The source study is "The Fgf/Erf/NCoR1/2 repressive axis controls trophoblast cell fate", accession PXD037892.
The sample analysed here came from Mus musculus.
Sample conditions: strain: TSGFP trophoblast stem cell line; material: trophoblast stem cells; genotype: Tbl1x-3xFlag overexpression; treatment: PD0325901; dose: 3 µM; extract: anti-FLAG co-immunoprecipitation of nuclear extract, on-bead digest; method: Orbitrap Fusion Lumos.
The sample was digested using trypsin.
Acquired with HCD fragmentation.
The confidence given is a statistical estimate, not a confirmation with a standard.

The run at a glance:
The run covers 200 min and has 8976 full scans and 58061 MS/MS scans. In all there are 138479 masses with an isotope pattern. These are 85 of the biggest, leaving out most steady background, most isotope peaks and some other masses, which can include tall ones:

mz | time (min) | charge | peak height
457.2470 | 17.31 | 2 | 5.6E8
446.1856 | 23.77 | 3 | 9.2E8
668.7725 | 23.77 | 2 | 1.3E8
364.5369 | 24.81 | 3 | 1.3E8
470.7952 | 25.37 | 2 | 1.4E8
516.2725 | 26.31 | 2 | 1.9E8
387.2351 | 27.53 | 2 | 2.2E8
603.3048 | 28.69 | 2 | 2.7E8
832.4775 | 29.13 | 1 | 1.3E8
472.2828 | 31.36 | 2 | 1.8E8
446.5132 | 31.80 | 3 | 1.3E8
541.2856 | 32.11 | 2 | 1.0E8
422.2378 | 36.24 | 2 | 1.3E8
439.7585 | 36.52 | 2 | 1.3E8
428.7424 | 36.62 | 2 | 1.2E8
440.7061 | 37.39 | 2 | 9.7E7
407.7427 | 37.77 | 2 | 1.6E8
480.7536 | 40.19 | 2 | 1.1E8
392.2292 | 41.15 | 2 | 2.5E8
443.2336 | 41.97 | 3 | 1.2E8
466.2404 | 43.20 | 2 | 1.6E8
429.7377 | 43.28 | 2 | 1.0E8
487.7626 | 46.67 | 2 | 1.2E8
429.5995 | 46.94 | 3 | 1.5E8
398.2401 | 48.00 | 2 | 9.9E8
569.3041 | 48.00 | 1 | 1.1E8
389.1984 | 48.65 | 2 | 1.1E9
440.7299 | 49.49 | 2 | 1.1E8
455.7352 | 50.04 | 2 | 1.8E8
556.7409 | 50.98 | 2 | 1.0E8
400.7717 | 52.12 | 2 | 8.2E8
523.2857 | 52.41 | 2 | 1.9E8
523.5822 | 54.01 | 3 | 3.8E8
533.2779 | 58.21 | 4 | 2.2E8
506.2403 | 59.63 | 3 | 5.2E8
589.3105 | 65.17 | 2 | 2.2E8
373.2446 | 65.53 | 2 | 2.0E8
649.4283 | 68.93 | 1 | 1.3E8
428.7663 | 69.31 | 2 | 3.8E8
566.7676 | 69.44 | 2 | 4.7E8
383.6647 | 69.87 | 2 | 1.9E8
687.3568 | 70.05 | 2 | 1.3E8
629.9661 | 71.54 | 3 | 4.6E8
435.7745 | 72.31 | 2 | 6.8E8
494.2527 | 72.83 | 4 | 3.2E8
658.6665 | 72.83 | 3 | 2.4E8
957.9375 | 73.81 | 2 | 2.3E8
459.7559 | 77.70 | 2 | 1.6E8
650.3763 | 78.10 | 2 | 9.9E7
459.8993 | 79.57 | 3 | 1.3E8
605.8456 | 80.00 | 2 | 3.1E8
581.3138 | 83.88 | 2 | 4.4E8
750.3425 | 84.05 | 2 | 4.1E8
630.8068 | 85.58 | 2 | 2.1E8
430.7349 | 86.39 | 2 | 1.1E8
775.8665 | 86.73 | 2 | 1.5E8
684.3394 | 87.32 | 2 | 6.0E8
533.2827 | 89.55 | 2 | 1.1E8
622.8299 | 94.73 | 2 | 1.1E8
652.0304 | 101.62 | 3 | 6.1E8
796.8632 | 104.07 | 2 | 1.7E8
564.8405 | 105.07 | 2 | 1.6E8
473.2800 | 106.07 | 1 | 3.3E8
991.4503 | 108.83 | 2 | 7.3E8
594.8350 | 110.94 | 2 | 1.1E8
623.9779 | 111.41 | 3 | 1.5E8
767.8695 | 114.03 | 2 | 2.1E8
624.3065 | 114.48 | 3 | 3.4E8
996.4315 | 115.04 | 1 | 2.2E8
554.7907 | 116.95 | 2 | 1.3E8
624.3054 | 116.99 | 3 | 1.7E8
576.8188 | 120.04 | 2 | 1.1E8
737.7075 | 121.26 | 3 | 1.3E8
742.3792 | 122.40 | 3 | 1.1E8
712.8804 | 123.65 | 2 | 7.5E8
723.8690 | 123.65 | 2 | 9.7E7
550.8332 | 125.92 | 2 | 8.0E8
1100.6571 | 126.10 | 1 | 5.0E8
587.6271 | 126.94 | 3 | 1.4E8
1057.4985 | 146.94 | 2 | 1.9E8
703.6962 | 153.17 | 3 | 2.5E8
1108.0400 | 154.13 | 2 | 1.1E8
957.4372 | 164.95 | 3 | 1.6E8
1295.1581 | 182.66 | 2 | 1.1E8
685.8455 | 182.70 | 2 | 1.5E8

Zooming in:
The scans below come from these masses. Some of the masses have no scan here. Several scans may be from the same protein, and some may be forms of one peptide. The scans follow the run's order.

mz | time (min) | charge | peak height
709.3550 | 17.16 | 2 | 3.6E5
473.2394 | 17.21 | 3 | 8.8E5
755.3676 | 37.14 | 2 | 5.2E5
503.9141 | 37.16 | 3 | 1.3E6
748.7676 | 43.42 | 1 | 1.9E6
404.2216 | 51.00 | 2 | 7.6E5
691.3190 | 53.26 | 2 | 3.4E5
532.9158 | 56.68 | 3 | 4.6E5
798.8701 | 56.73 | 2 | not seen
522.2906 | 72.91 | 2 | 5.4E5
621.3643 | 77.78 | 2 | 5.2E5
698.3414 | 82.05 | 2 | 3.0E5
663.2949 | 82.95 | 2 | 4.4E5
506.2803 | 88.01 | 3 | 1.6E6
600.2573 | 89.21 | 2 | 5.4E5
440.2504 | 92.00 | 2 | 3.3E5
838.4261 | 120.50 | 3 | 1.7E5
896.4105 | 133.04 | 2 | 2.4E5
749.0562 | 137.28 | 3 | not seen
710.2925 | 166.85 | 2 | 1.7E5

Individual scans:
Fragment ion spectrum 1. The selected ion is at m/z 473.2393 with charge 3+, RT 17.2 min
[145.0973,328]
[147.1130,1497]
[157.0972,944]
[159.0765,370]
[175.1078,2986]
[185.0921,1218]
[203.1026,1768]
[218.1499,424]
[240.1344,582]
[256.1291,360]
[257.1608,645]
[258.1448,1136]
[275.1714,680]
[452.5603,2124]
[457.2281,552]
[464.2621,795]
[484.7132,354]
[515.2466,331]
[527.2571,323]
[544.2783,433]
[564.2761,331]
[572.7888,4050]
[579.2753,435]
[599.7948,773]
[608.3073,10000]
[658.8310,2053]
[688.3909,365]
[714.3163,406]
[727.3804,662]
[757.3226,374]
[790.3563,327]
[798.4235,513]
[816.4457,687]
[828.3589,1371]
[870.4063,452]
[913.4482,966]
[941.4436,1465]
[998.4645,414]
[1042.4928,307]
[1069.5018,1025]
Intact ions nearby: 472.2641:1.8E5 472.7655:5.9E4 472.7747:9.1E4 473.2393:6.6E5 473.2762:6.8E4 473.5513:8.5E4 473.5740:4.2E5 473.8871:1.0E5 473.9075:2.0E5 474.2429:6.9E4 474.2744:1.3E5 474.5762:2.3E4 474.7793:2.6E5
ID: TTAGGNREENIQK, confident, 99%
Assignments:
[145.0973,328] = unassigned
[147.1130,1497] = y1
[157.0972,944] = unassigned
[159.0765,370] = unassigned
[175.1078,2986] = a2
[185.0921,1218] = b2-H2O
[203.1026,1768] = b2
[218.1499,424] = unassigned
[240.1344,582] = unassigned
[256.1291,360] = b3-H2O
[257.1608,645] = y2-H2O
[258.1448,1136] = y2-NH3
[275.1714,680] = y2
[452.5603,2124] = unassigned
[457.2281,552] = unassigned
[464.2621,795] = unassigned
[484.7132,354] = unassigned
[515.2466,331] = unassigned
[527.2571,323] = unassigned
[544.2783,433] = y9 2+
[564.2761,331] = y10-NH3 2+
[572.7888,4050] = y10 2+
[579.2753,435] = unassigned
[599.7948,773] = y11-NH3 2+
[608.3073,10000] = y11 2+
[658.8310,2053] = y12 2+
[688.3909,365] = unassigned
[714.3163,406] = unassigned
[727.3804,662] = unassigned
[757.3226,374] = unassigned
[790.3563,327] = unassigned
[798.4235,513] = unassigned
[816.4457,687] = unassigned
[828.3589,1371] = unassigned
[870.4063,452] = unassigned
[913.4482,966] = unassigned
[941.4436,1465] = unassigned
[998.4645,414] = unassigned
[1042.4928,307] = unassigned
[1069.5018,1025] = unassigned

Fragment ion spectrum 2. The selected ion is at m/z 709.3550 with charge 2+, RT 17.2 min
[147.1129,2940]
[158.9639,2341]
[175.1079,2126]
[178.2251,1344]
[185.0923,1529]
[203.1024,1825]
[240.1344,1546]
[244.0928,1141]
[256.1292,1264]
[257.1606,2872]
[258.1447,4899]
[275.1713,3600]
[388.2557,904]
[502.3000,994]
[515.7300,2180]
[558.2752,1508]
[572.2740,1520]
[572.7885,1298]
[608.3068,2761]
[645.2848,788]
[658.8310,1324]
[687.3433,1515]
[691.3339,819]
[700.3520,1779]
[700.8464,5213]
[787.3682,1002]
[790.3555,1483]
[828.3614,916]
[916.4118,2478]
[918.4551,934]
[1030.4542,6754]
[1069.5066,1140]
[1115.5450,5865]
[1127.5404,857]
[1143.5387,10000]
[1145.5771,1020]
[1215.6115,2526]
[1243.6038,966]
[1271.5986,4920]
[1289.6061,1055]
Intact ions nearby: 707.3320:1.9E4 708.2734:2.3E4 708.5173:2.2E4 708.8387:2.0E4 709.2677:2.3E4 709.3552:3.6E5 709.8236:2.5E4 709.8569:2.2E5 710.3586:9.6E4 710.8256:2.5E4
The same neutral mass as scan 1, in a different charge state and at about the same time. Shared peaks include scan 1's b2, y1, y2, y10 2+, y11 2+ and y12 2+.
ID: TTAGGNREENIQK, confident, 99%
Assignments:
[147.1129,2940] = y1
[158.9639,2341] = unassigned
[175.1079,2126] = a2
[178.2251,1344] = unassigned
[185.0923,1529] = b2-H2O
[203.1024,1825] = b2
[240.1344,1546] = unassigned
[244.0928,1141] = EN internal
[256.1292,1264] = b3-H2O
[257.1606,2872] = y2-H2O
[258.1447,4899] = y2-NH3
[275.1713,3600] = y2
[388.2557,904] = y3
[502.3000,994] = y4
[515.7300,2180] = b10 2+
[558.2752,1508] = unassigned
[572.2740,1520] = b11 2+
[572.7885,1298] = y10 2+
[608.3068,2761] = y11 2+
[645.2848,788] = unassigned
[658.8310,1324] = y12 2+
[687.3433,1515] = unassigned
[691.3339,819] = unassigned
[700.3520,1779] = prec-H2O 2+
[700.8464,5213] = prec-NH3 2+
[787.3682,1002] = b8
[790.3555,1483] = unassigned
[828.3614,916] = unassigned
[916.4118,2478] = b9
[918.4551,934] = unassigned
[1030.4542,6754] = b10
[1069.5066,1140] = unassigned
[1115.5450,5865] = a11
[1127.5404,857] = y10-NH3
[1143.5387,10000] = b11
[1145.5771,1020] = unassigned
[1215.6115,2526] = y11
[1243.6038,966] = a12
[1271.5986,4920] = b12
[1289.6061,1055] = unassigned

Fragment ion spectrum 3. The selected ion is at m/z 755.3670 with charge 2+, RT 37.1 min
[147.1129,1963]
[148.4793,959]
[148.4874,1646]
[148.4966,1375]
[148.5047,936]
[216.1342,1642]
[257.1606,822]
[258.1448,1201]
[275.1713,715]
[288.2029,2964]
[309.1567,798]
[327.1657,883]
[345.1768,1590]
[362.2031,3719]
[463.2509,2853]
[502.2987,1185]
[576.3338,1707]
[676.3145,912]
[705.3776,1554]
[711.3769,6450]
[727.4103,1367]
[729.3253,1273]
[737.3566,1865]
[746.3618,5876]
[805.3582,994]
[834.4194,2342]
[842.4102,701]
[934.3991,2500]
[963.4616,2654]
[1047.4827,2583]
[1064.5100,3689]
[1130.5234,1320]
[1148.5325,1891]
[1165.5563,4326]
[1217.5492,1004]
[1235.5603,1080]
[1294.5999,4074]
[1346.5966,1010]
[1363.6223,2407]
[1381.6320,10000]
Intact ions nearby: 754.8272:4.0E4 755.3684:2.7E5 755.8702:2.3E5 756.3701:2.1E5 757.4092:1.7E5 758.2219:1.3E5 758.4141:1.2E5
ID: KSETTEEELTSQK, confident, 99%
Assignments:
[147.1129,1963] = y1
[148.4793,959] = unassigned
[148.4874,1646] = unassigned
[148.4966,1375] = unassigned
[148.5047,936] = unassigned
[216.1342,1642] = b2
[257.1606,822] = y2-H2O
[258.1448,1201] = y2-NH3
[275.1713,715] = y2
[288.2029,2964] = unassigned
[309.1567,798] = unassigned
[327.1657,883] = b3-H2O
[345.1768,1590] = b3
[362.2031,3719] = y3
[463.2509,2853] = y4
[502.2987,1185] = unassigned
[576.3338,1707] = y5
[676.3145,912] = b6
[705.3776,1554] = y6
[711.3769,6450] = unassigned
[727.4103,1367] = unassigned
[729.3253,1273] = unassigned
[737.3566,1865] = unassigned
[746.3618,5876] = prec-H2O 2+
[805.3582,994] = b7
[834.4194,2342] = y7
[842.4102,701] = unassigned
[934.3991,2500] = b8
[963.4616,2654] = y8
[1047.4827,2583] = b9
[1064.5100,3689] = y9
[1130.5234,1320] = b10-H2O
[1148.5325,1891] = b10
[1165.5563,4326] = y10
[1217.5492,1004] = b11-H2O
[1235.5603,1080] = b11
[1294.5999,4074] = y11
[1346.5966,1010] = b12-NH3
[1363.6223,2407] = b12
[1381.6320,10000] = y12

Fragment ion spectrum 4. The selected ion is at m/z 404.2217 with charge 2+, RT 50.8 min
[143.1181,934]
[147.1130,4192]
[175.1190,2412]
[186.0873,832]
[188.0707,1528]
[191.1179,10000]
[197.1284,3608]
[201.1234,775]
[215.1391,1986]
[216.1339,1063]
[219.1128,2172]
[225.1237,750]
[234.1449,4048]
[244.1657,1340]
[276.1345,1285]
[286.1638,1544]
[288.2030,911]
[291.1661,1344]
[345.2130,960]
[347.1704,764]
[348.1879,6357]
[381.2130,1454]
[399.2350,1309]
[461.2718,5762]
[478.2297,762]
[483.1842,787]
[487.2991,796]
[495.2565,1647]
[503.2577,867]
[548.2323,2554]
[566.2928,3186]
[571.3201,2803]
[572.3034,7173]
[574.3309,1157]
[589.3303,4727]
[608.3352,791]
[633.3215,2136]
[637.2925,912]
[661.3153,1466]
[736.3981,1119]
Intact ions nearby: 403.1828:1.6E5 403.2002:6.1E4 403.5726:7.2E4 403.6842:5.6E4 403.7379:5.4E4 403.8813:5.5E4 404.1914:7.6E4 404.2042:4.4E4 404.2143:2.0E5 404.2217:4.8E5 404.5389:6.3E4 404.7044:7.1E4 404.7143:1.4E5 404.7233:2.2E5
ID: AFQIGGSK, confident, 99%
Assignments:
[143.1181,934] = unassigned
[147.1130,4192] = y1
[175.1190,2412] = unassigned
[186.0873,832] = unassigned
[188.0707,1528] = unassigned
[191.1179,10000] = a2
[197.1284,3608] = unassigned
[201.1234,775] = unassigned
[215.1391,1986] = unassigned
[216.1339,1063] = y2-H2O
[219.1128,2172] = b2
[225.1237,750] = unassigned
[234.1449,4048] = y2
[244.1657,1340] = unassigned
[276.1345,1285] = FQ internal
[286.1638,1544] = y6-H2O 2+
[288.2030,911] = unassigned
[291.1661,1344] = y3
[345.2130,960] = unassigned
[347.1704,764] = b3
[348.1879,6357] = y4
[381.2130,1454] = unassigned
[399.2350,1309] = unassigned
[461.2718,5762] = y5
[478.2297,762] = unassigned
[483.1842,787] = unassigned
[487.2991,796] = unassigned
[495.2565,1647] = unassigned
[503.2577,867] = unassigned
[548.2323,2554] = unassigned
[566.2928,3186] = unassigned
[571.3201,2803] = y6-H2O
[572.3034,7173] = y6-NH3
[574.3309,1157] = unassigned
[589.3303,4727] = y6
[608.3352,791] = unassigned
[633.3215,2136] = unassigned
[637.2925,912] = unassigned
[661.3153,1466] = unassigned
[736.3981,1119] = y7

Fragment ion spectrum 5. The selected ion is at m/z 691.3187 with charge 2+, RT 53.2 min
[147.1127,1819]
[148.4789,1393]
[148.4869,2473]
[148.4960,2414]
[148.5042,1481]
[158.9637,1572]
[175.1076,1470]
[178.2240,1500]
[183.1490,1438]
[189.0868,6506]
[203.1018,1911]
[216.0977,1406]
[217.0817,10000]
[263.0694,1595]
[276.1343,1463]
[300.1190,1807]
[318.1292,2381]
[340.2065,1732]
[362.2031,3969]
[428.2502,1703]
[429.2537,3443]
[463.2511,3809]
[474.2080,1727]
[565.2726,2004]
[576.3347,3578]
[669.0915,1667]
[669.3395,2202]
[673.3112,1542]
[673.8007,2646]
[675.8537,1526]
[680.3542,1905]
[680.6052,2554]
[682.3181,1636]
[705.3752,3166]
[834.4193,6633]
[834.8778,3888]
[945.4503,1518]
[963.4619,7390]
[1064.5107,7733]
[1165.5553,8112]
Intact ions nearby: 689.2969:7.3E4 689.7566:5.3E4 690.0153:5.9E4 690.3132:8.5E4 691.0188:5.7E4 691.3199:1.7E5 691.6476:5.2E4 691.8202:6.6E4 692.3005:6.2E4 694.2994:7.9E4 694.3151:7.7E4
Relative to scan 3, the neutral mass is about 128.10 Da lighter. The peaks in common include scan 3's y3, y4, y5, y6, y7, y8, y9 and y10. Shifted by that mass: scan 3's b3 to 217.0817 (b2 here).
ID: SETTEEELTSQK, confident, 99%
Assignments:
[147.1127,1819] = y1
[148.4789,1393] = unassigned
[148.4869,2473] = unassigned
[148.4960,2414] = unassigned
[148.5042,1481] = unassigned
[158.9637,1572] = unassigned
[175.1076,1470] = TT-CO internal
[178.2240,1500] = unassigned
[183.1490,1438] = unassigned
[189.0868,6506] = a2
[203.1018,1911] = TT internal
[216.0977,1406] = SQ internal
[217.0817,10000] = b2
[263.0694,1595] = unassigned
[276.1343,1463] = unassigned
[300.1190,1807] = b3-H2O
[318.1292,2381] = b3
[340.2065,1732] = unassigned
[362.2031,3969] = y3
[428.2502,1703] = unassigned
[429.2537,3443] = unassigned
[463.2511,3809] = y4
[474.2080,1727] = unassigned
[565.2726,2004] = unassigned
[576.3347,3578] = y5
[669.0915,1667] = unassigned
[669.3395,2202] = unassigned
[673.3112,1542] = unassigned
[673.8007,2646] = unassigned
[675.8537,1526] = unassigned
[680.3542,1905] = unassigned
[680.6052,2554] = unassigned
[682.3181,1636] = prec-H2O 2+
[705.3752,3166] = y6
[834.4193,6633] = y7
[834.8778,3888] = unassigned
[945.4503,1518] = y8-H2O
[963.4619,7390] = y8
[1064.5107,7733] = y9
[1165.5553,8112] = y10

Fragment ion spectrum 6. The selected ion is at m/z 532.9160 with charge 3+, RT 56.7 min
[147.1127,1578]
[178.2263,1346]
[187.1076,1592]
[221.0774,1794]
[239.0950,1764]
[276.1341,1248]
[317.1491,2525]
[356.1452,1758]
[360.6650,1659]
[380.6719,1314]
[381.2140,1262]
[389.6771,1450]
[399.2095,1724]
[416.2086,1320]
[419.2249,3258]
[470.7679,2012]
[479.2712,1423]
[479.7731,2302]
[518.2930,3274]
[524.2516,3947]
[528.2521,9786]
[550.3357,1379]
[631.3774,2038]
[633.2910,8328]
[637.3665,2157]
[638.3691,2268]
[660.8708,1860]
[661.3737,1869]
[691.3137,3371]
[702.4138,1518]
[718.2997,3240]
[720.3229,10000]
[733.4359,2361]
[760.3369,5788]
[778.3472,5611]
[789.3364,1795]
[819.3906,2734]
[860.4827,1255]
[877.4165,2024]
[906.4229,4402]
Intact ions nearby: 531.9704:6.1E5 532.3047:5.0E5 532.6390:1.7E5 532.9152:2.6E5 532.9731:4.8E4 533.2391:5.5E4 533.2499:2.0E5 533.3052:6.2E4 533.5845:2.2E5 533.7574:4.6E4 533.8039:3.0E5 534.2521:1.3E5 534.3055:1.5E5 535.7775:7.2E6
ID: RQNEYSVSPEEMK, confident, 99%
Assignments:
[147.1127,1578] = y1
[178.2263,1346] = unassigned
[187.1076,1592] = SV internal
[221.0774,1794] = unassigned
[239.0950,1764] = unassigned
[276.1341,1248] = unassigned
[317.1491,2525] = y5 2+
[356.1452,1758] = PEE internal
[360.6650,1659] = y6 2+
[380.6719,1314] = b6-H2O 2+
[381.2140,1262] = unassigned
[389.6771,1450] = b6 2+
[399.2095,1724] = b3
[416.2086,1320] = unassigned
[419.2249,3258] = unassigned
[470.7679,2012] = unassigned
[479.2712,1423] = unassigned
[479.7731,2302] = unassigned
[518.2930,3274] = unassigned
[524.2516,3947] = unassigned
[528.2521,9786] = b4
[550.3357,1379] = unassigned
[631.3774,2038] = unassigned
[633.2910,8328] = y5
[637.3665,2157] = unassigned
[638.3691,2268] = unassigned
[660.8708,1860] = unassigned
[661.3737,1869] = unassigned
[691.3137,3371] = b5
[702.4138,1518] = unassigned
[718.2997,3240] = unassigned
[720.3229,10000] = y6
[733.4359,2361] = unassigned
[760.3369,5788] = b6-H2O
[778.3472,5611] = b6
[789.3364,1795] = unassigned
[819.3906,2734] = y7
[860.4827,1255] = unassigned
[877.4165,2024] = b7
[906.4229,4402] = y8

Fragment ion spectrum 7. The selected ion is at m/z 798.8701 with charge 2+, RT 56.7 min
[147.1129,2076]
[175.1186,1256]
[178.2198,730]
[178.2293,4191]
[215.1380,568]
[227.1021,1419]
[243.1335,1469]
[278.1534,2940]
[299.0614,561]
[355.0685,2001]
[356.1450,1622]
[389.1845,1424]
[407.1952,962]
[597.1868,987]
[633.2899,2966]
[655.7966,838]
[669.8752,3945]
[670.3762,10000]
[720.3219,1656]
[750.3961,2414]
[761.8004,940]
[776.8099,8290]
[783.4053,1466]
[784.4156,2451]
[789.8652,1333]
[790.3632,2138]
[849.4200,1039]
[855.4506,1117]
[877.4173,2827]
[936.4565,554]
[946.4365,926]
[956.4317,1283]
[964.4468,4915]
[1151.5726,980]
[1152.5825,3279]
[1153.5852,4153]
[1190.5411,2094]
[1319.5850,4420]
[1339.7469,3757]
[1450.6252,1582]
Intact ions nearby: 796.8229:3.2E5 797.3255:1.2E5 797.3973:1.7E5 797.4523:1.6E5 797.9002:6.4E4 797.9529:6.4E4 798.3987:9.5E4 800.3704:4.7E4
Same neutral mass as scan 6, at another charge and at about the same time. The peaks in common include scan 6's b7, y1, y5 and y6.
ID: RQNEYSVSPEEMK, fairly confident, 90%
Assignments:
[147.1129,2076] = y1
[175.1186,1256] = unassigned
[178.2198,730] = unassigned
[178.2293,4191] = unassigned
[215.1380,568] = unassigned
[227.1021,1419] = unassigned
[243.1335,1469] = unassigned
[278.1534,2940] = y2
[299.0614,561] = unassigned
[355.0685,2001] = unassigned
[356.1450,1622] = PEE internal
[389.1845,1424] = y3-H2O
[407.1952,962] = y3
[597.1868,987] = unassigned
[633.2899,2966] = y5
[655.7966,838] = unassigned
[669.8752,3945] = unassigned
[670.3762,10000] = unassigned
[720.3219,1656] = y6
[750.3961,2414] = unassigned
[761.8004,940] = unassigned
[776.8099,8290] = unassigned
[783.4053,1466] = unassigned
[784.4156,2451] = unassigned
[789.8652,1333] = prec-H2O 2+
[790.3632,2138] = prec-NH3 2+
[849.4200,1039] = a7
[855.4506,1117] = unassigned
[877.4173,2827] = b7
[936.4565,554] = a8
[946.4365,926] = b8-H2O
[956.4317,1283] = unassigned
[964.4468,4915] = b8
[1151.5726,980] = unassigned
[1152.5825,3279] = unassigned
[1153.5852,4153] = unassigned
[1190.5411,2094] = b10
[1319.5850,4420] = b11
[1339.7469,3757] = unassigned
[1450.6252,1582] = b12

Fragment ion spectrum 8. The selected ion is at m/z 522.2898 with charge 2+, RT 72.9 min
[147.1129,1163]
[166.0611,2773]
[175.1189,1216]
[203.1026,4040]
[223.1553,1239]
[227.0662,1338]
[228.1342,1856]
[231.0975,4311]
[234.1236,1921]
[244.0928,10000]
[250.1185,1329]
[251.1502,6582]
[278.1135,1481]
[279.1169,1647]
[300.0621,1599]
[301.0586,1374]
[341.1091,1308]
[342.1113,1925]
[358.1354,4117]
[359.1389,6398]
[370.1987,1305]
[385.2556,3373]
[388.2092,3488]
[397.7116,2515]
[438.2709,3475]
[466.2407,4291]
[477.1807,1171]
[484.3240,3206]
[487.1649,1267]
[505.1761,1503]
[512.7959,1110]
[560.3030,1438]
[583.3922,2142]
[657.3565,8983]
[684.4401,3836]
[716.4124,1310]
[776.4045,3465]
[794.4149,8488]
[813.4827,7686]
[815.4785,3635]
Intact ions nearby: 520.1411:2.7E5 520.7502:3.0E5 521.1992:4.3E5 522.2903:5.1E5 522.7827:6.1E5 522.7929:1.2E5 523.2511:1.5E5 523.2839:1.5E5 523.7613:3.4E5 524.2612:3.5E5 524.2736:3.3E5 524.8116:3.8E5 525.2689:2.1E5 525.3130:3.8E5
ID: TEETVVPLR, confident, 99%
Assignments:
[147.1129,1163] = unassigned
[166.0611,2773] = unassigned
[175.1189,1216] = y1
[203.1026,4040] = a2
[223.1553,1239] = unassigned
[227.0662,1338] = unassigned
[228.1342,1856] = unassigned
[231.0975,4311] = b2
[234.1236,1921] = unassigned
[244.0928,10000] = unassigned
[250.1185,1329] = unassigned
[251.1502,6582] = unassigned
[278.1135,1481] = unassigned
[279.1169,1647] = unassigned
[300.0621,1599] = unassigned
[301.0586,1374] = unassigned
[341.1091,1308] = unassigned
[342.1113,1925] = unassigned
[358.1354,4117] = unassigned
[359.1389,6398] = unassigned
[370.1987,1305] = unassigned
[385.2556,3373] = y3
[388.2092,3488] = unassigned
[397.7116,2515] = unassigned
[438.2709,3475] = unassigned
[466.2407,4291] = unassigned
[477.1807,1171] = unassigned
[484.3240,3206] = y4
[487.1649,1267] = unassigned
[505.1761,1503] = unassigned
[512.7959,1110] = unassigned
[560.3030,1438] = unassigned
[583.3922,2142] = y5
[657.3565,8983] = unassigned
[684.4401,3836] = y6
[716.4124,1310] = unassigned
[776.4045,3465] = unassigned
[794.4149,8488] = unassigned
[813.4827,7686] = y7
[815.4785,3635] = unassigned

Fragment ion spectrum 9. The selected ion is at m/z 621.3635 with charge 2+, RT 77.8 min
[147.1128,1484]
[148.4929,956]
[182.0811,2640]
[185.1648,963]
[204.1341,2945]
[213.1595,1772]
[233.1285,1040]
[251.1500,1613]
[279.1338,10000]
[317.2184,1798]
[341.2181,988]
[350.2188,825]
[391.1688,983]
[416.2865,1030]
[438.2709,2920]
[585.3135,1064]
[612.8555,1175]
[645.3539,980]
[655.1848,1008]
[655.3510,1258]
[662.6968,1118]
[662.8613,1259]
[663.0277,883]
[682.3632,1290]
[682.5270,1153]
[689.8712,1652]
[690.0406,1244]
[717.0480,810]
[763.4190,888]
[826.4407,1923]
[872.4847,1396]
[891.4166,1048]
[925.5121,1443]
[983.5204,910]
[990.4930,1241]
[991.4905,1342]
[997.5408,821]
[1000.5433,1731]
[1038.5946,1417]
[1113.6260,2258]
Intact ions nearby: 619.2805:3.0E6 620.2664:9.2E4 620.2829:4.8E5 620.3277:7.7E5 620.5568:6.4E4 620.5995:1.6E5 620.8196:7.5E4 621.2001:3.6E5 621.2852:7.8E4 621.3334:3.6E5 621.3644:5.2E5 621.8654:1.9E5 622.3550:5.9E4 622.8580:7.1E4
ID: KLQNLNDVLGK, confident, 99%
Assignments:
[147.1128,1484] = y1
[148.4929,956] = unassigned
[182.0811,2640] = unassigned
[185.1648,963] = unassigned
[204.1341,2945] = y2
[213.1595,1772] = unassigned
[233.1285,1040] = unassigned
[251.1500,1613] = unassigned
[279.1338,10000] = unassigned
[317.2184,1798] = y3
[341.2181,988] = unassigned
[350.2188,825] = unassigned
[391.1688,983] = unassigned
[416.2865,1030] = y4
[438.2709,2920] = unassigned
[585.3135,1064] = unassigned
[612.8555,1175] = prec-NH3 2+
[645.3539,980] = y6
[655.1848,1008] = unassigned
[655.3510,1258] = unassigned
[662.6968,1118] = unassigned
[662.8613,1259] = unassigned
[663.0277,883] = unassigned
[682.3632,1290] = unassigned
[682.5270,1153] = unassigned
[689.8712,1652] = unassigned
[690.0406,1244] = unassigned
[717.0480,810] = unassigned
[763.4190,888] = unassigned
[826.4407,1923] = b7
[872.4847,1396] = y8
[891.4166,1048] = unassigned
[925.5121,1443] = b8
[983.5204,910] = y9-NH3
[990.4930,1241] = unassigned
[991.4905,1342] = unassigned
[997.5408,821] = unassigned
[1000.5433,1731] = y9
[1038.5946,1417] = b9
[1113.6260,2258] = y10

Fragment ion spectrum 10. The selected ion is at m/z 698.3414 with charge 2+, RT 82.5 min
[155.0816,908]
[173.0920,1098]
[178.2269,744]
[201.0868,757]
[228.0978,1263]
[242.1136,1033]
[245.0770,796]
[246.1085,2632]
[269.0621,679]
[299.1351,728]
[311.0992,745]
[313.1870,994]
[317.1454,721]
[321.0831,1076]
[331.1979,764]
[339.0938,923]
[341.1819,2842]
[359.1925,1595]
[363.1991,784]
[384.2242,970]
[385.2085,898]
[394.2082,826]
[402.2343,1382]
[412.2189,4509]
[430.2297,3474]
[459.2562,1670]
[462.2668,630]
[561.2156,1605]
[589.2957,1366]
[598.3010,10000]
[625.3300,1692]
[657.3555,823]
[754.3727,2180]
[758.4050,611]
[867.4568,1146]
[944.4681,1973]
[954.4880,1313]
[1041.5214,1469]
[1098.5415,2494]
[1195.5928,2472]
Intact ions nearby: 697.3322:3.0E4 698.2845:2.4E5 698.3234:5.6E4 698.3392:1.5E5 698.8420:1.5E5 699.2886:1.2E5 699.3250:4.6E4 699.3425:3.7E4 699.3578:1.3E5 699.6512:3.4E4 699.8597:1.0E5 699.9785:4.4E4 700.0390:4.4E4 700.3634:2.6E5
ID: AEPGSSLEYVSTR, confident, 99%
Assignments:
[155.0816,908] = PG internal
[173.0920,1098] = a2
[178.2269,744] = unassigned
[201.0868,757] = b2
[228.0978,1263] = unassigned
[242.1136,1033] = PGS internal
[245.0770,796] = unassigned
[246.1085,2632] = unassigned
[269.0621,679] = unassigned
[299.1351,728] = unassigned
[311.0992,745] = unassigned
[313.1870,994] = unassigned
[317.1454,721] = unassigned
[321.0831,1076] = unassigned
[331.1979,764] = unassigned
[339.0938,923] = unassigned
[341.1819,2842] = unassigned
[359.1925,1595] = unassigned
[363.1991,784] = y3
[384.2242,970] = unassigned
[385.2085,898] = unassigned
[394.2082,826] = unassigned
[402.2343,1382] = unassigned
[412.2189,4509] = unassigned
[430.2297,3474] = unassigned
[459.2562,1670] = unassigned
[462.2668,630] = y4
[561.2156,1605] = unassigned
[589.2957,1366] = y11-H2O 2+
[598.3010,10000] = y11 2+
[625.3300,1692] = y5
[657.3555,823] = unassigned
[754.3727,2180] = y6
[758.4050,611] = unassigned
[867.4568,1146] = y7
[944.4681,1973] = unassigned
[954.4880,1313] = y8
[1041.5214,1469] = y9
[1098.5415,2494] = y10
[1195.5928,2472] = y11

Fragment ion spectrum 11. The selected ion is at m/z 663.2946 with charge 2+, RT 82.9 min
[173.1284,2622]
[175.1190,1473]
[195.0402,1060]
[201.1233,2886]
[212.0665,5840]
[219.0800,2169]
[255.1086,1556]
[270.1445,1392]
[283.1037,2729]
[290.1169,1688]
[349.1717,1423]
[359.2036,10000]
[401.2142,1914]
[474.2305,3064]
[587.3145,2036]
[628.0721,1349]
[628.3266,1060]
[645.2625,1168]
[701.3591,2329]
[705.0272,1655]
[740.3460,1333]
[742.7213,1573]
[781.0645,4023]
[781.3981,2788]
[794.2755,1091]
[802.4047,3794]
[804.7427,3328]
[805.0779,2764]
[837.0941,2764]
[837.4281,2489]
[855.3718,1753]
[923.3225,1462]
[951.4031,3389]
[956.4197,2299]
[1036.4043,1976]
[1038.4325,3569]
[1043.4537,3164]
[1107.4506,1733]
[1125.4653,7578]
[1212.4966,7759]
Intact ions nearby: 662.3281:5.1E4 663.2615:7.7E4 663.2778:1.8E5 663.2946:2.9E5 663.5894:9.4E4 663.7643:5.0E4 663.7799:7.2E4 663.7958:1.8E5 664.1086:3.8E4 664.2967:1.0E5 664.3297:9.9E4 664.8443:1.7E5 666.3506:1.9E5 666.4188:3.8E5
ID: ISSSC[Methylthio]TNLDPSR, confident, 99%
Assignments:
[173.1284,2622] = a2
[175.1190,1473] = y1
[195.0402,1060] = unassigned
[201.1233,2886] = b2
[212.0665,5840] = unassigned
[219.0800,2169] = unassigned
[255.1086,1556] = unassigned
[270.1445,1392] = b3-H2O
[283.1037,2729] = unassigned
[290.1169,1688] = unassigned
[349.1717,1423] = unassigned
[359.2036,10000] = y3
[401.2142,1914] = unassigned
[474.2305,3064] = y4
[587.3145,2036] = y5
[628.0721,1349] = unassigned
[628.3266,1060] = unassigned
[645.2625,1168] = unassigned
[701.3591,2329] = y6
[705.0272,1655] = unassigned
[740.3460,1333] = unassigned
[742.7213,1573] = unassigned
[781.0645,4023] = unassigned
[781.3981,2788] = unassigned
[794.2755,1091] = unassigned
[802.4047,3794] = y7
[804.7427,3328] = unassigned
[805.0779,2764] = unassigned
[837.0941,2764] = unassigned
[837.4281,2489] = unassigned
[855.3718,1753] = unassigned
[923.3225,1462] = unassigned
[951.4031,3389] = y8
[956.4197,2299] = unassigned
[1036.4043,1976] = unassigned
[1038.4325,3569] = y9
[1043.4537,3164] = unassigned
[1107.4506,1733] = y10-H2O
[1125.4653,7578] = y10
[1212.4966,7759] = y11

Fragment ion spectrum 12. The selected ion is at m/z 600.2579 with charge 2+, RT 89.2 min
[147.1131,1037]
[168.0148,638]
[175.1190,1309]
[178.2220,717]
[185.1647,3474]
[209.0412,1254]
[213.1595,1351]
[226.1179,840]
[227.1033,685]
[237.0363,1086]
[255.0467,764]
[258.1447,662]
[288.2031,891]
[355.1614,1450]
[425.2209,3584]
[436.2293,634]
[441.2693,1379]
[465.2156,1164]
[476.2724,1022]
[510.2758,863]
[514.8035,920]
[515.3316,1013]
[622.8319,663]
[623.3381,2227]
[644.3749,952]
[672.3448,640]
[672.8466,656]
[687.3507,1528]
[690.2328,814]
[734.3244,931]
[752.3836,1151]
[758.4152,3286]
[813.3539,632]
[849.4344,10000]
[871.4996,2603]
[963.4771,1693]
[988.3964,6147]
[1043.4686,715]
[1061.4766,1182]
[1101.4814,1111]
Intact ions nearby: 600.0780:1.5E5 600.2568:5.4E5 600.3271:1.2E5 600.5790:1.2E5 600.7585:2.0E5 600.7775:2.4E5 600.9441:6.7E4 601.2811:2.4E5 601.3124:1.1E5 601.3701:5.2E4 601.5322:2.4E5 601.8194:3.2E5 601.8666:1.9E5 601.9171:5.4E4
ID: C[Methylthio]SNPEFSLEK, confident, 99%
Assignments:
[147.1131,1037] = y1
[168.0148,638] = unassigned
[175.1190,1309] = unassigned
[178.2220,717] = unassigned
[185.1647,3474] = unassigned
[209.0412,1254] = a2
[213.1595,1351] = unassigned
[226.1179,840] = unassigned
[227.1033,685] = unassigned
[237.0363,1086] = b2
[255.0467,764] = unassigned
[258.1447,662] = y2-H2O
[288.2031,891] = unassigned
[355.1614,1450] = unassigned
[425.2209,3584] = y7 2+
[436.2293,634] = unassigned
[441.2693,1379] = unassigned
[465.2156,1164] = unassigned
[476.2724,1022] = y4
[510.2758,863] = unassigned
[514.8035,920] = unassigned
[515.3316,1013] = unassigned
[622.8319,663] = unassigned
[623.3381,2227] = y5
[644.3749,952] = unassigned
[672.3448,640] = unassigned
[672.8466,656] = unassigned
[687.3507,1528] = unassigned
[690.2328,814] = unassigned
[734.3244,931] = unassigned
[752.3836,1151] = y6
[758.4152,3286] = unassigned
[813.3539,632] = unassigned
[849.4344,10000] = y7
[871.4996,2603] = unassigned
[963.4771,1693] = y8
[988.3964,6147] = unassigned
[1043.4686,715] = unassigned
[1061.4766,1182] = unassigned
[1101.4814,1111] = unassigned

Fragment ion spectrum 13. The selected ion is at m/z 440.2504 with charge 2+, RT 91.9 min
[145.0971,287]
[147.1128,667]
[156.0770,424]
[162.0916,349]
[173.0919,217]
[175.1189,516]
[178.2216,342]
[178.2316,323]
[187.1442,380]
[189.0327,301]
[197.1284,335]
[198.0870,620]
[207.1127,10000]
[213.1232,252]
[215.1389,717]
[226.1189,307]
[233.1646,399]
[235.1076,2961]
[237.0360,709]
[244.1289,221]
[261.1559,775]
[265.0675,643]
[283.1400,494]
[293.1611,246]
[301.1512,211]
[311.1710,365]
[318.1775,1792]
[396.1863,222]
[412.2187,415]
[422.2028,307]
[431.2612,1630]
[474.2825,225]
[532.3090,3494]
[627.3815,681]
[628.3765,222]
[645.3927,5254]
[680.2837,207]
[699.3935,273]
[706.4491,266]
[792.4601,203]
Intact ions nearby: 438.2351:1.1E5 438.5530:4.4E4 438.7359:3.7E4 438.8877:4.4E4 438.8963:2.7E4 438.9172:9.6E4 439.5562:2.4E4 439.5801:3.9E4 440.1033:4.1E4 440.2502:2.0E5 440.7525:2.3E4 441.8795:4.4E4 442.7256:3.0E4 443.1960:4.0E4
ID: SFLTLGNK, confident, 99%
Assignments:
[145.0971,287] = unassigned
[147.1128,667] = y1
[156.0770,424] = unassigned
[162.0916,349] = unassigned
[173.0919,217] = unassigned
[175.1189,516] = unassigned
[178.2216,342] = unassigned
[178.2316,323] = unassigned
[187.1442,380] = LT-CO internal
[189.0327,301] = unassigned
[197.1284,335] = LT-H2O internal
[198.0870,620] = unassigned
[207.1127,10000] = a2
[213.1232,252] = unassigned
[215.1389,717] = LT internal
[226.1189,307] = unassigned
[233.1646,399] = unassigned
[235.1076,2961] = b2
[237.0360,709] = unassigned
[244.1289,221] = y2-NH3
[261.1559,775] = y2
[265.0675,643] = unassigned
[283.1400,494] = unassigned
[293.1611,246] = unassigned
[301.1512,211] = y3-NH3
[311.1710,365] = unassigned
[318.1775,1792] = y3
[396.1863,222] = unassigned
[412.2187,415] = unassigned
[422.2028,307] = unassigned
[431.2612,1630] = y4
[474.2825,225] = unassigned
[532.3090,3494] = y5
[627.3815,681] = y6-H2O
[628.3765,222] = unassigned
[645.3927,5254] = y6
[680.2837,207] = unassigned
[699.3935,273] = unassigned
[706.4491,266] = unassigned
[792.4601,203] = y7

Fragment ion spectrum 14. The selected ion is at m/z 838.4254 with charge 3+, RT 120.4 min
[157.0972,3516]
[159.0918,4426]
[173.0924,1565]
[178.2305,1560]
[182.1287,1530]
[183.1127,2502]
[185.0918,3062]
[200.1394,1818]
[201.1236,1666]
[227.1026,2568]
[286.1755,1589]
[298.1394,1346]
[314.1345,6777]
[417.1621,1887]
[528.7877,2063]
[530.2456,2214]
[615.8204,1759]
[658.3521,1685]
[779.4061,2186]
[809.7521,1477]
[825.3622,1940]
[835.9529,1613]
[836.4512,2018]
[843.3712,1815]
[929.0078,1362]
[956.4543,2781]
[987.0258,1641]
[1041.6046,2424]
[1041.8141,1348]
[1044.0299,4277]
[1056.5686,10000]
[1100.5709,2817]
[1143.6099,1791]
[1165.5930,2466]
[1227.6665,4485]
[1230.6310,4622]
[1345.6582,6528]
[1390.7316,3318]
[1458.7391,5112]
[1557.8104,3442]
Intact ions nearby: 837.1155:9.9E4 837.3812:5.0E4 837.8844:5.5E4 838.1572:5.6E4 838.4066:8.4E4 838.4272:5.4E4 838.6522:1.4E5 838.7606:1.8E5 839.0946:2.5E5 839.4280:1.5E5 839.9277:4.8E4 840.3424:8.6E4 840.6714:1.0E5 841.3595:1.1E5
ID: SPEIDDSVIVIDSSPTSIREPEK, confident, 99%
Assignments:
[157.0972,3516] = a2
[159.0918,4426] = unassigned
[173.0924,1565] = unassigned
[178.2305,1560] = unassigned
[182.1287,1530] = unassigned
[183.1127,2502] = SI-H2O internal
[185.0918,3062] = b2
[200.1394,1818] = unassigned
[201.1236,1666] = SI internal
[227.1026,2568] = PE internal
[286.1755,1589] = unassigned
[298.1394,1346] = unassigned
[314.1345,6777] = b3
[417.1621,1887] = DDSV internal
[528.7877,2063] = y9 2+
[530.2456,2214] = unassigned
[615.8204,1759] = y11 2+
[658.3521,1685] = y5
[779.4061,2186] = y14 2+
[809.7521,1477] = unassigned
[825.3622,1940] = b8-H2O
[835.9529,1613] = y15 2+
[836.4512,2018] = y15 2+ isotope
[843.3712,1815] = b8
[929.0078,1362] = y17 2+
[956.4543,2781] = b9
[987.0258,1641] = unassigned
[1041.6046,2424] = unassigned
[1041.8141,1348] = unassigned
[1044.0299,4277] = y19 2+
[1056.5686,10000] = y9
[1100.5709,2817] = y20 2+
[1143.6099,1791] = y10
[1165.5930,2466] = unassigned
[1227.6665,4485] = unassigned
[1230.6310,4622] = y11
[1345.6582,6528] = y12
[1390.7316,3318] = unassigned
[1458.7391,5112] = y13
[1557.8104,3442] = y14

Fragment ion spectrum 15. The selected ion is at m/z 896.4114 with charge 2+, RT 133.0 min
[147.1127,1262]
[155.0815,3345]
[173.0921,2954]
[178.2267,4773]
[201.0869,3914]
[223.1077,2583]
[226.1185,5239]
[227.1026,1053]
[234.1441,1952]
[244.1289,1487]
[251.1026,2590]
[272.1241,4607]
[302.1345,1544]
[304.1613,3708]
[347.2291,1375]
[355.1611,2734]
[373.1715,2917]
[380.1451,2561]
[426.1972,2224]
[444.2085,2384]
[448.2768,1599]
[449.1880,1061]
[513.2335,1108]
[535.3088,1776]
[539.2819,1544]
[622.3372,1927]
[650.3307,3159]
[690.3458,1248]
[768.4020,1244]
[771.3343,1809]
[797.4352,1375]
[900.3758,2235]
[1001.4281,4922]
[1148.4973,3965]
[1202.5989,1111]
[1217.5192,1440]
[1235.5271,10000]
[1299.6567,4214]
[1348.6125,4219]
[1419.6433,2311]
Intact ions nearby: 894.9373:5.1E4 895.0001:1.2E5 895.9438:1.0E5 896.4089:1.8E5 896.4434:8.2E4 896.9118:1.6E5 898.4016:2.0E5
ID: ATAEALSFTEC[Methylthio]SSTISK, confident, 99%
Assignments:
[147.1127,1262] = y1
[155.0815,3345] = b2-H2O
[173.0921,2954] = b2
[178.2267,4773] = unassigned
[201.0869,3914] = AE internal
[223.1077,2583] = unassigned
[226.1185,5239] = b3-H2O
[227.1026,1053] = unassigned
[234.1441,1952] = y2
[244.1289,1487] = b3
[251.1026,2590] = unassigned
[272.1241,4607] = AEA internal
[302.1345,1544] = TAE internal
[304.1613,3708] = unassigned
[347.2291,1375] = y3
[355.1611,2734] = b4-H2O
[373.1715,2917] = b4
[380.1451,2561] = unassigned
[426.1972,2224] = b5-H2O
[444.2085,2384] = b5
[448.2768,1599] = y4
[449.1880,1061] = unassigned
[513.2335,1108] = unassigned
[535.3088,1776] = y5
[539.2819,1544] = b6-H2O
[622.3372,1927] = y6
[650.3307,3159] = unassigned
[690.3458,1248] = unassigned
[768.4020,1244] = unassigned
[771.3343,1809] = y7
[797.4352,1375] = unassigned
[900.3758,2235] = y8
[1001.4281,4922] = y9
[1148.4973,3965] = y10
[1202.5989,1111] = unassigned
[1217.5192,1440] = y11-H2O
[1235.5271,10000] = y11
[1299.6567,4214] = unassigned
[1348.6125,4219] = y12
[1419.6433,2311] = y13

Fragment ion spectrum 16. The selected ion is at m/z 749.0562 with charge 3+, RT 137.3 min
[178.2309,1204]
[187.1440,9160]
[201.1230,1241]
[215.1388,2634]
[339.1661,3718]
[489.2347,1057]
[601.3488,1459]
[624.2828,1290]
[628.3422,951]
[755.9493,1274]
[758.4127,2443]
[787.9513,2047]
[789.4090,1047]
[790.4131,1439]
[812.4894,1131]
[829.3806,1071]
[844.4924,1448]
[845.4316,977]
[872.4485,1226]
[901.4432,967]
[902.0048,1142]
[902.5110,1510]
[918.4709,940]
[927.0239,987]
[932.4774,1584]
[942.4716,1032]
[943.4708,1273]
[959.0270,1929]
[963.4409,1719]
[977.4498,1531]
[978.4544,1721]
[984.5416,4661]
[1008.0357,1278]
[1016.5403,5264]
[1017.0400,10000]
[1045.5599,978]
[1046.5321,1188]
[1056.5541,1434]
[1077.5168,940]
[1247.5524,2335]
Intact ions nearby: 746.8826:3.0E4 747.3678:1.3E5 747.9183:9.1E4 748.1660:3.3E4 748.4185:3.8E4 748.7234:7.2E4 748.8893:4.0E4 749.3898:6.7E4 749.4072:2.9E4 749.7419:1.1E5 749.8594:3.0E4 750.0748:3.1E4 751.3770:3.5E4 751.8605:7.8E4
ID: no peptide assigned

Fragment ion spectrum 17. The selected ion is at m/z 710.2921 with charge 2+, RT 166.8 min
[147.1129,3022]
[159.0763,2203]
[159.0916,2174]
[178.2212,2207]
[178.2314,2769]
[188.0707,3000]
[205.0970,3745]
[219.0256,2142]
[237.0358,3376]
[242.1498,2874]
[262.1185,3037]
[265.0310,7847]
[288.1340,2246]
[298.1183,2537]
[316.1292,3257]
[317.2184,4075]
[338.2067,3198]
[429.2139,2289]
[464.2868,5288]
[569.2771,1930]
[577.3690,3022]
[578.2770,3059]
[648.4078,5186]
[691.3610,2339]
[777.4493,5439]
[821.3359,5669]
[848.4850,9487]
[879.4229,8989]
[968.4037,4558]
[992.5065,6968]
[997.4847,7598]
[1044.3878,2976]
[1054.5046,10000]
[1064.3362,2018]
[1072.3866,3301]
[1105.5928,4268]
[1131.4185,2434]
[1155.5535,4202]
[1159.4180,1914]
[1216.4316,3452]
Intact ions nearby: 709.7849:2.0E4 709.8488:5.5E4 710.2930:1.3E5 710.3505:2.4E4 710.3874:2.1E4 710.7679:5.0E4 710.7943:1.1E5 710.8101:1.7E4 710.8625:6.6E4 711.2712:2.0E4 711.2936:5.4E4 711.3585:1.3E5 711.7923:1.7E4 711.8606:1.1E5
ID: C[Methylthio]DTGC[Methylthio]AEALFGLK, confident, 99%
Assignments:
[147.1129,3022] = y1
[159.0763,2203] = TG internal
[159.0916,2174] = unassigned
[178.2212,2207] = unassigned
[178.2314,2769] = unassigned
[188.0707,3000] = unassigned
[205.0970,3745] = FG internal
[219.0256,2142] = unassigned
[237.0358,3376] = a2
[242.1498,2874] = unassigned
[262.1185,3037] = unassigned
[265.0310,7847] = b2
[288.1340,2246] = unassigned
[298.1183,2537] = unassigned
[316.1292,3257] = unassigned
[317.2184,4075] = y3
[338.2067,3198] = unassigned
[429.2139,2289] = unassigned
[464.2868,5288] = y4
[569.2771,1930] = y11-H2O 2+
[577.3690,3022] = y5
[578.2770,3059] = y11 2+
[648.4078,5186] = y6
[691.3610,2339] = unassigned
[777.4493,5439] = y7
[821.3359,5669] = unassigned
[848.4850,9487] = y8
[879.4229,8989] = unassigned
[968.4037,4558] = unassigned
[992.5065,6968] = unassigned
[997.4847,7598] = y9
[1044.3878,2976] = unassigned
[1054.5046,10000] = y10
[1064.3362,2018] = unassigned
[1072.3866,3301] = unassigned
[1105.5928,4268] = unassigned
[1131.4185,2434] = unassigned
[1155.5535,4202] = y11
[1159.4180,1914] = unassigned
[1216.4316,3452] = unassigned
Likely also present: EWLLGMLGAESSK, charge 2, m/z 710.86; its peaks: b2 at 316.1292, b3 at 429.2139, y7 at 691.3610, y9 at 879.4229, y10 at 992.5065, y11 at 1105.5928

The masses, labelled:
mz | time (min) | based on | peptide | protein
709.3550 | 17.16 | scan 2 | TTAGGNREENIQK | Atad5
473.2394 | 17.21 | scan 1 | TTAGGNREENIQK | Atad5
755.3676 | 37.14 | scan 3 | KSETTEEELTSQK | Atad5
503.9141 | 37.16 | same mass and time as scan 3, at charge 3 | KSETTEEELTSQK | Atad5
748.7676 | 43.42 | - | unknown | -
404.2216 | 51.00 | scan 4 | AFQIGGSK | Atad5
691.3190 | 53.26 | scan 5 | SETTEEELTSQK | Atad5
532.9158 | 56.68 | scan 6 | RQNEYSVSPEEMK | Atad5
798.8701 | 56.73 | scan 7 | RQNEYSVSPEEMK | Atad5
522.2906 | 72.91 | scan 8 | TEETVVPLR | Atad5
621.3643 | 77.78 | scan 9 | KLQNLNDVLGK | Atad5
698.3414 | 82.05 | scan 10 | AEPGSSLEYVSTR | Atad5
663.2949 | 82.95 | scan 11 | ISSSC[Methylthio]TNLDPSR | Atad5
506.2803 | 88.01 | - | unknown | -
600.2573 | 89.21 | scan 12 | C[Methylthio]SNPEFSLEK | Atad5
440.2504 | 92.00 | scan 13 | SFLTLGNK | Atad5
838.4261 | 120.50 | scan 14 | SPEIDDSVIVIDSSPTSIREPEK | Atad5
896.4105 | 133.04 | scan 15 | ATAEALSFTEC[Methylthio]SSTISK | Atad5
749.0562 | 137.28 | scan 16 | unknown | -
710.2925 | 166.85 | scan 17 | C[Methylthio]DTGC[Methylthio]AEALFGLK | Atad5

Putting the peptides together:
- Scans 1, 2, 3, 4, 5, 6, 7, 8, 9, 10, 11, 12, 13, 14, 15 and 17: 14 peptides of ATPase family AAA domain-containing protein 5 (Atad5, Q4QY64). These scans cover residues 482-494, 568-580, 663-675, 697-713, 727-749, 753-763, 936-945, 997-1009, 1019-1030, 1441-1453, 1692-1708 and 1765-1772 of its 1826 residues.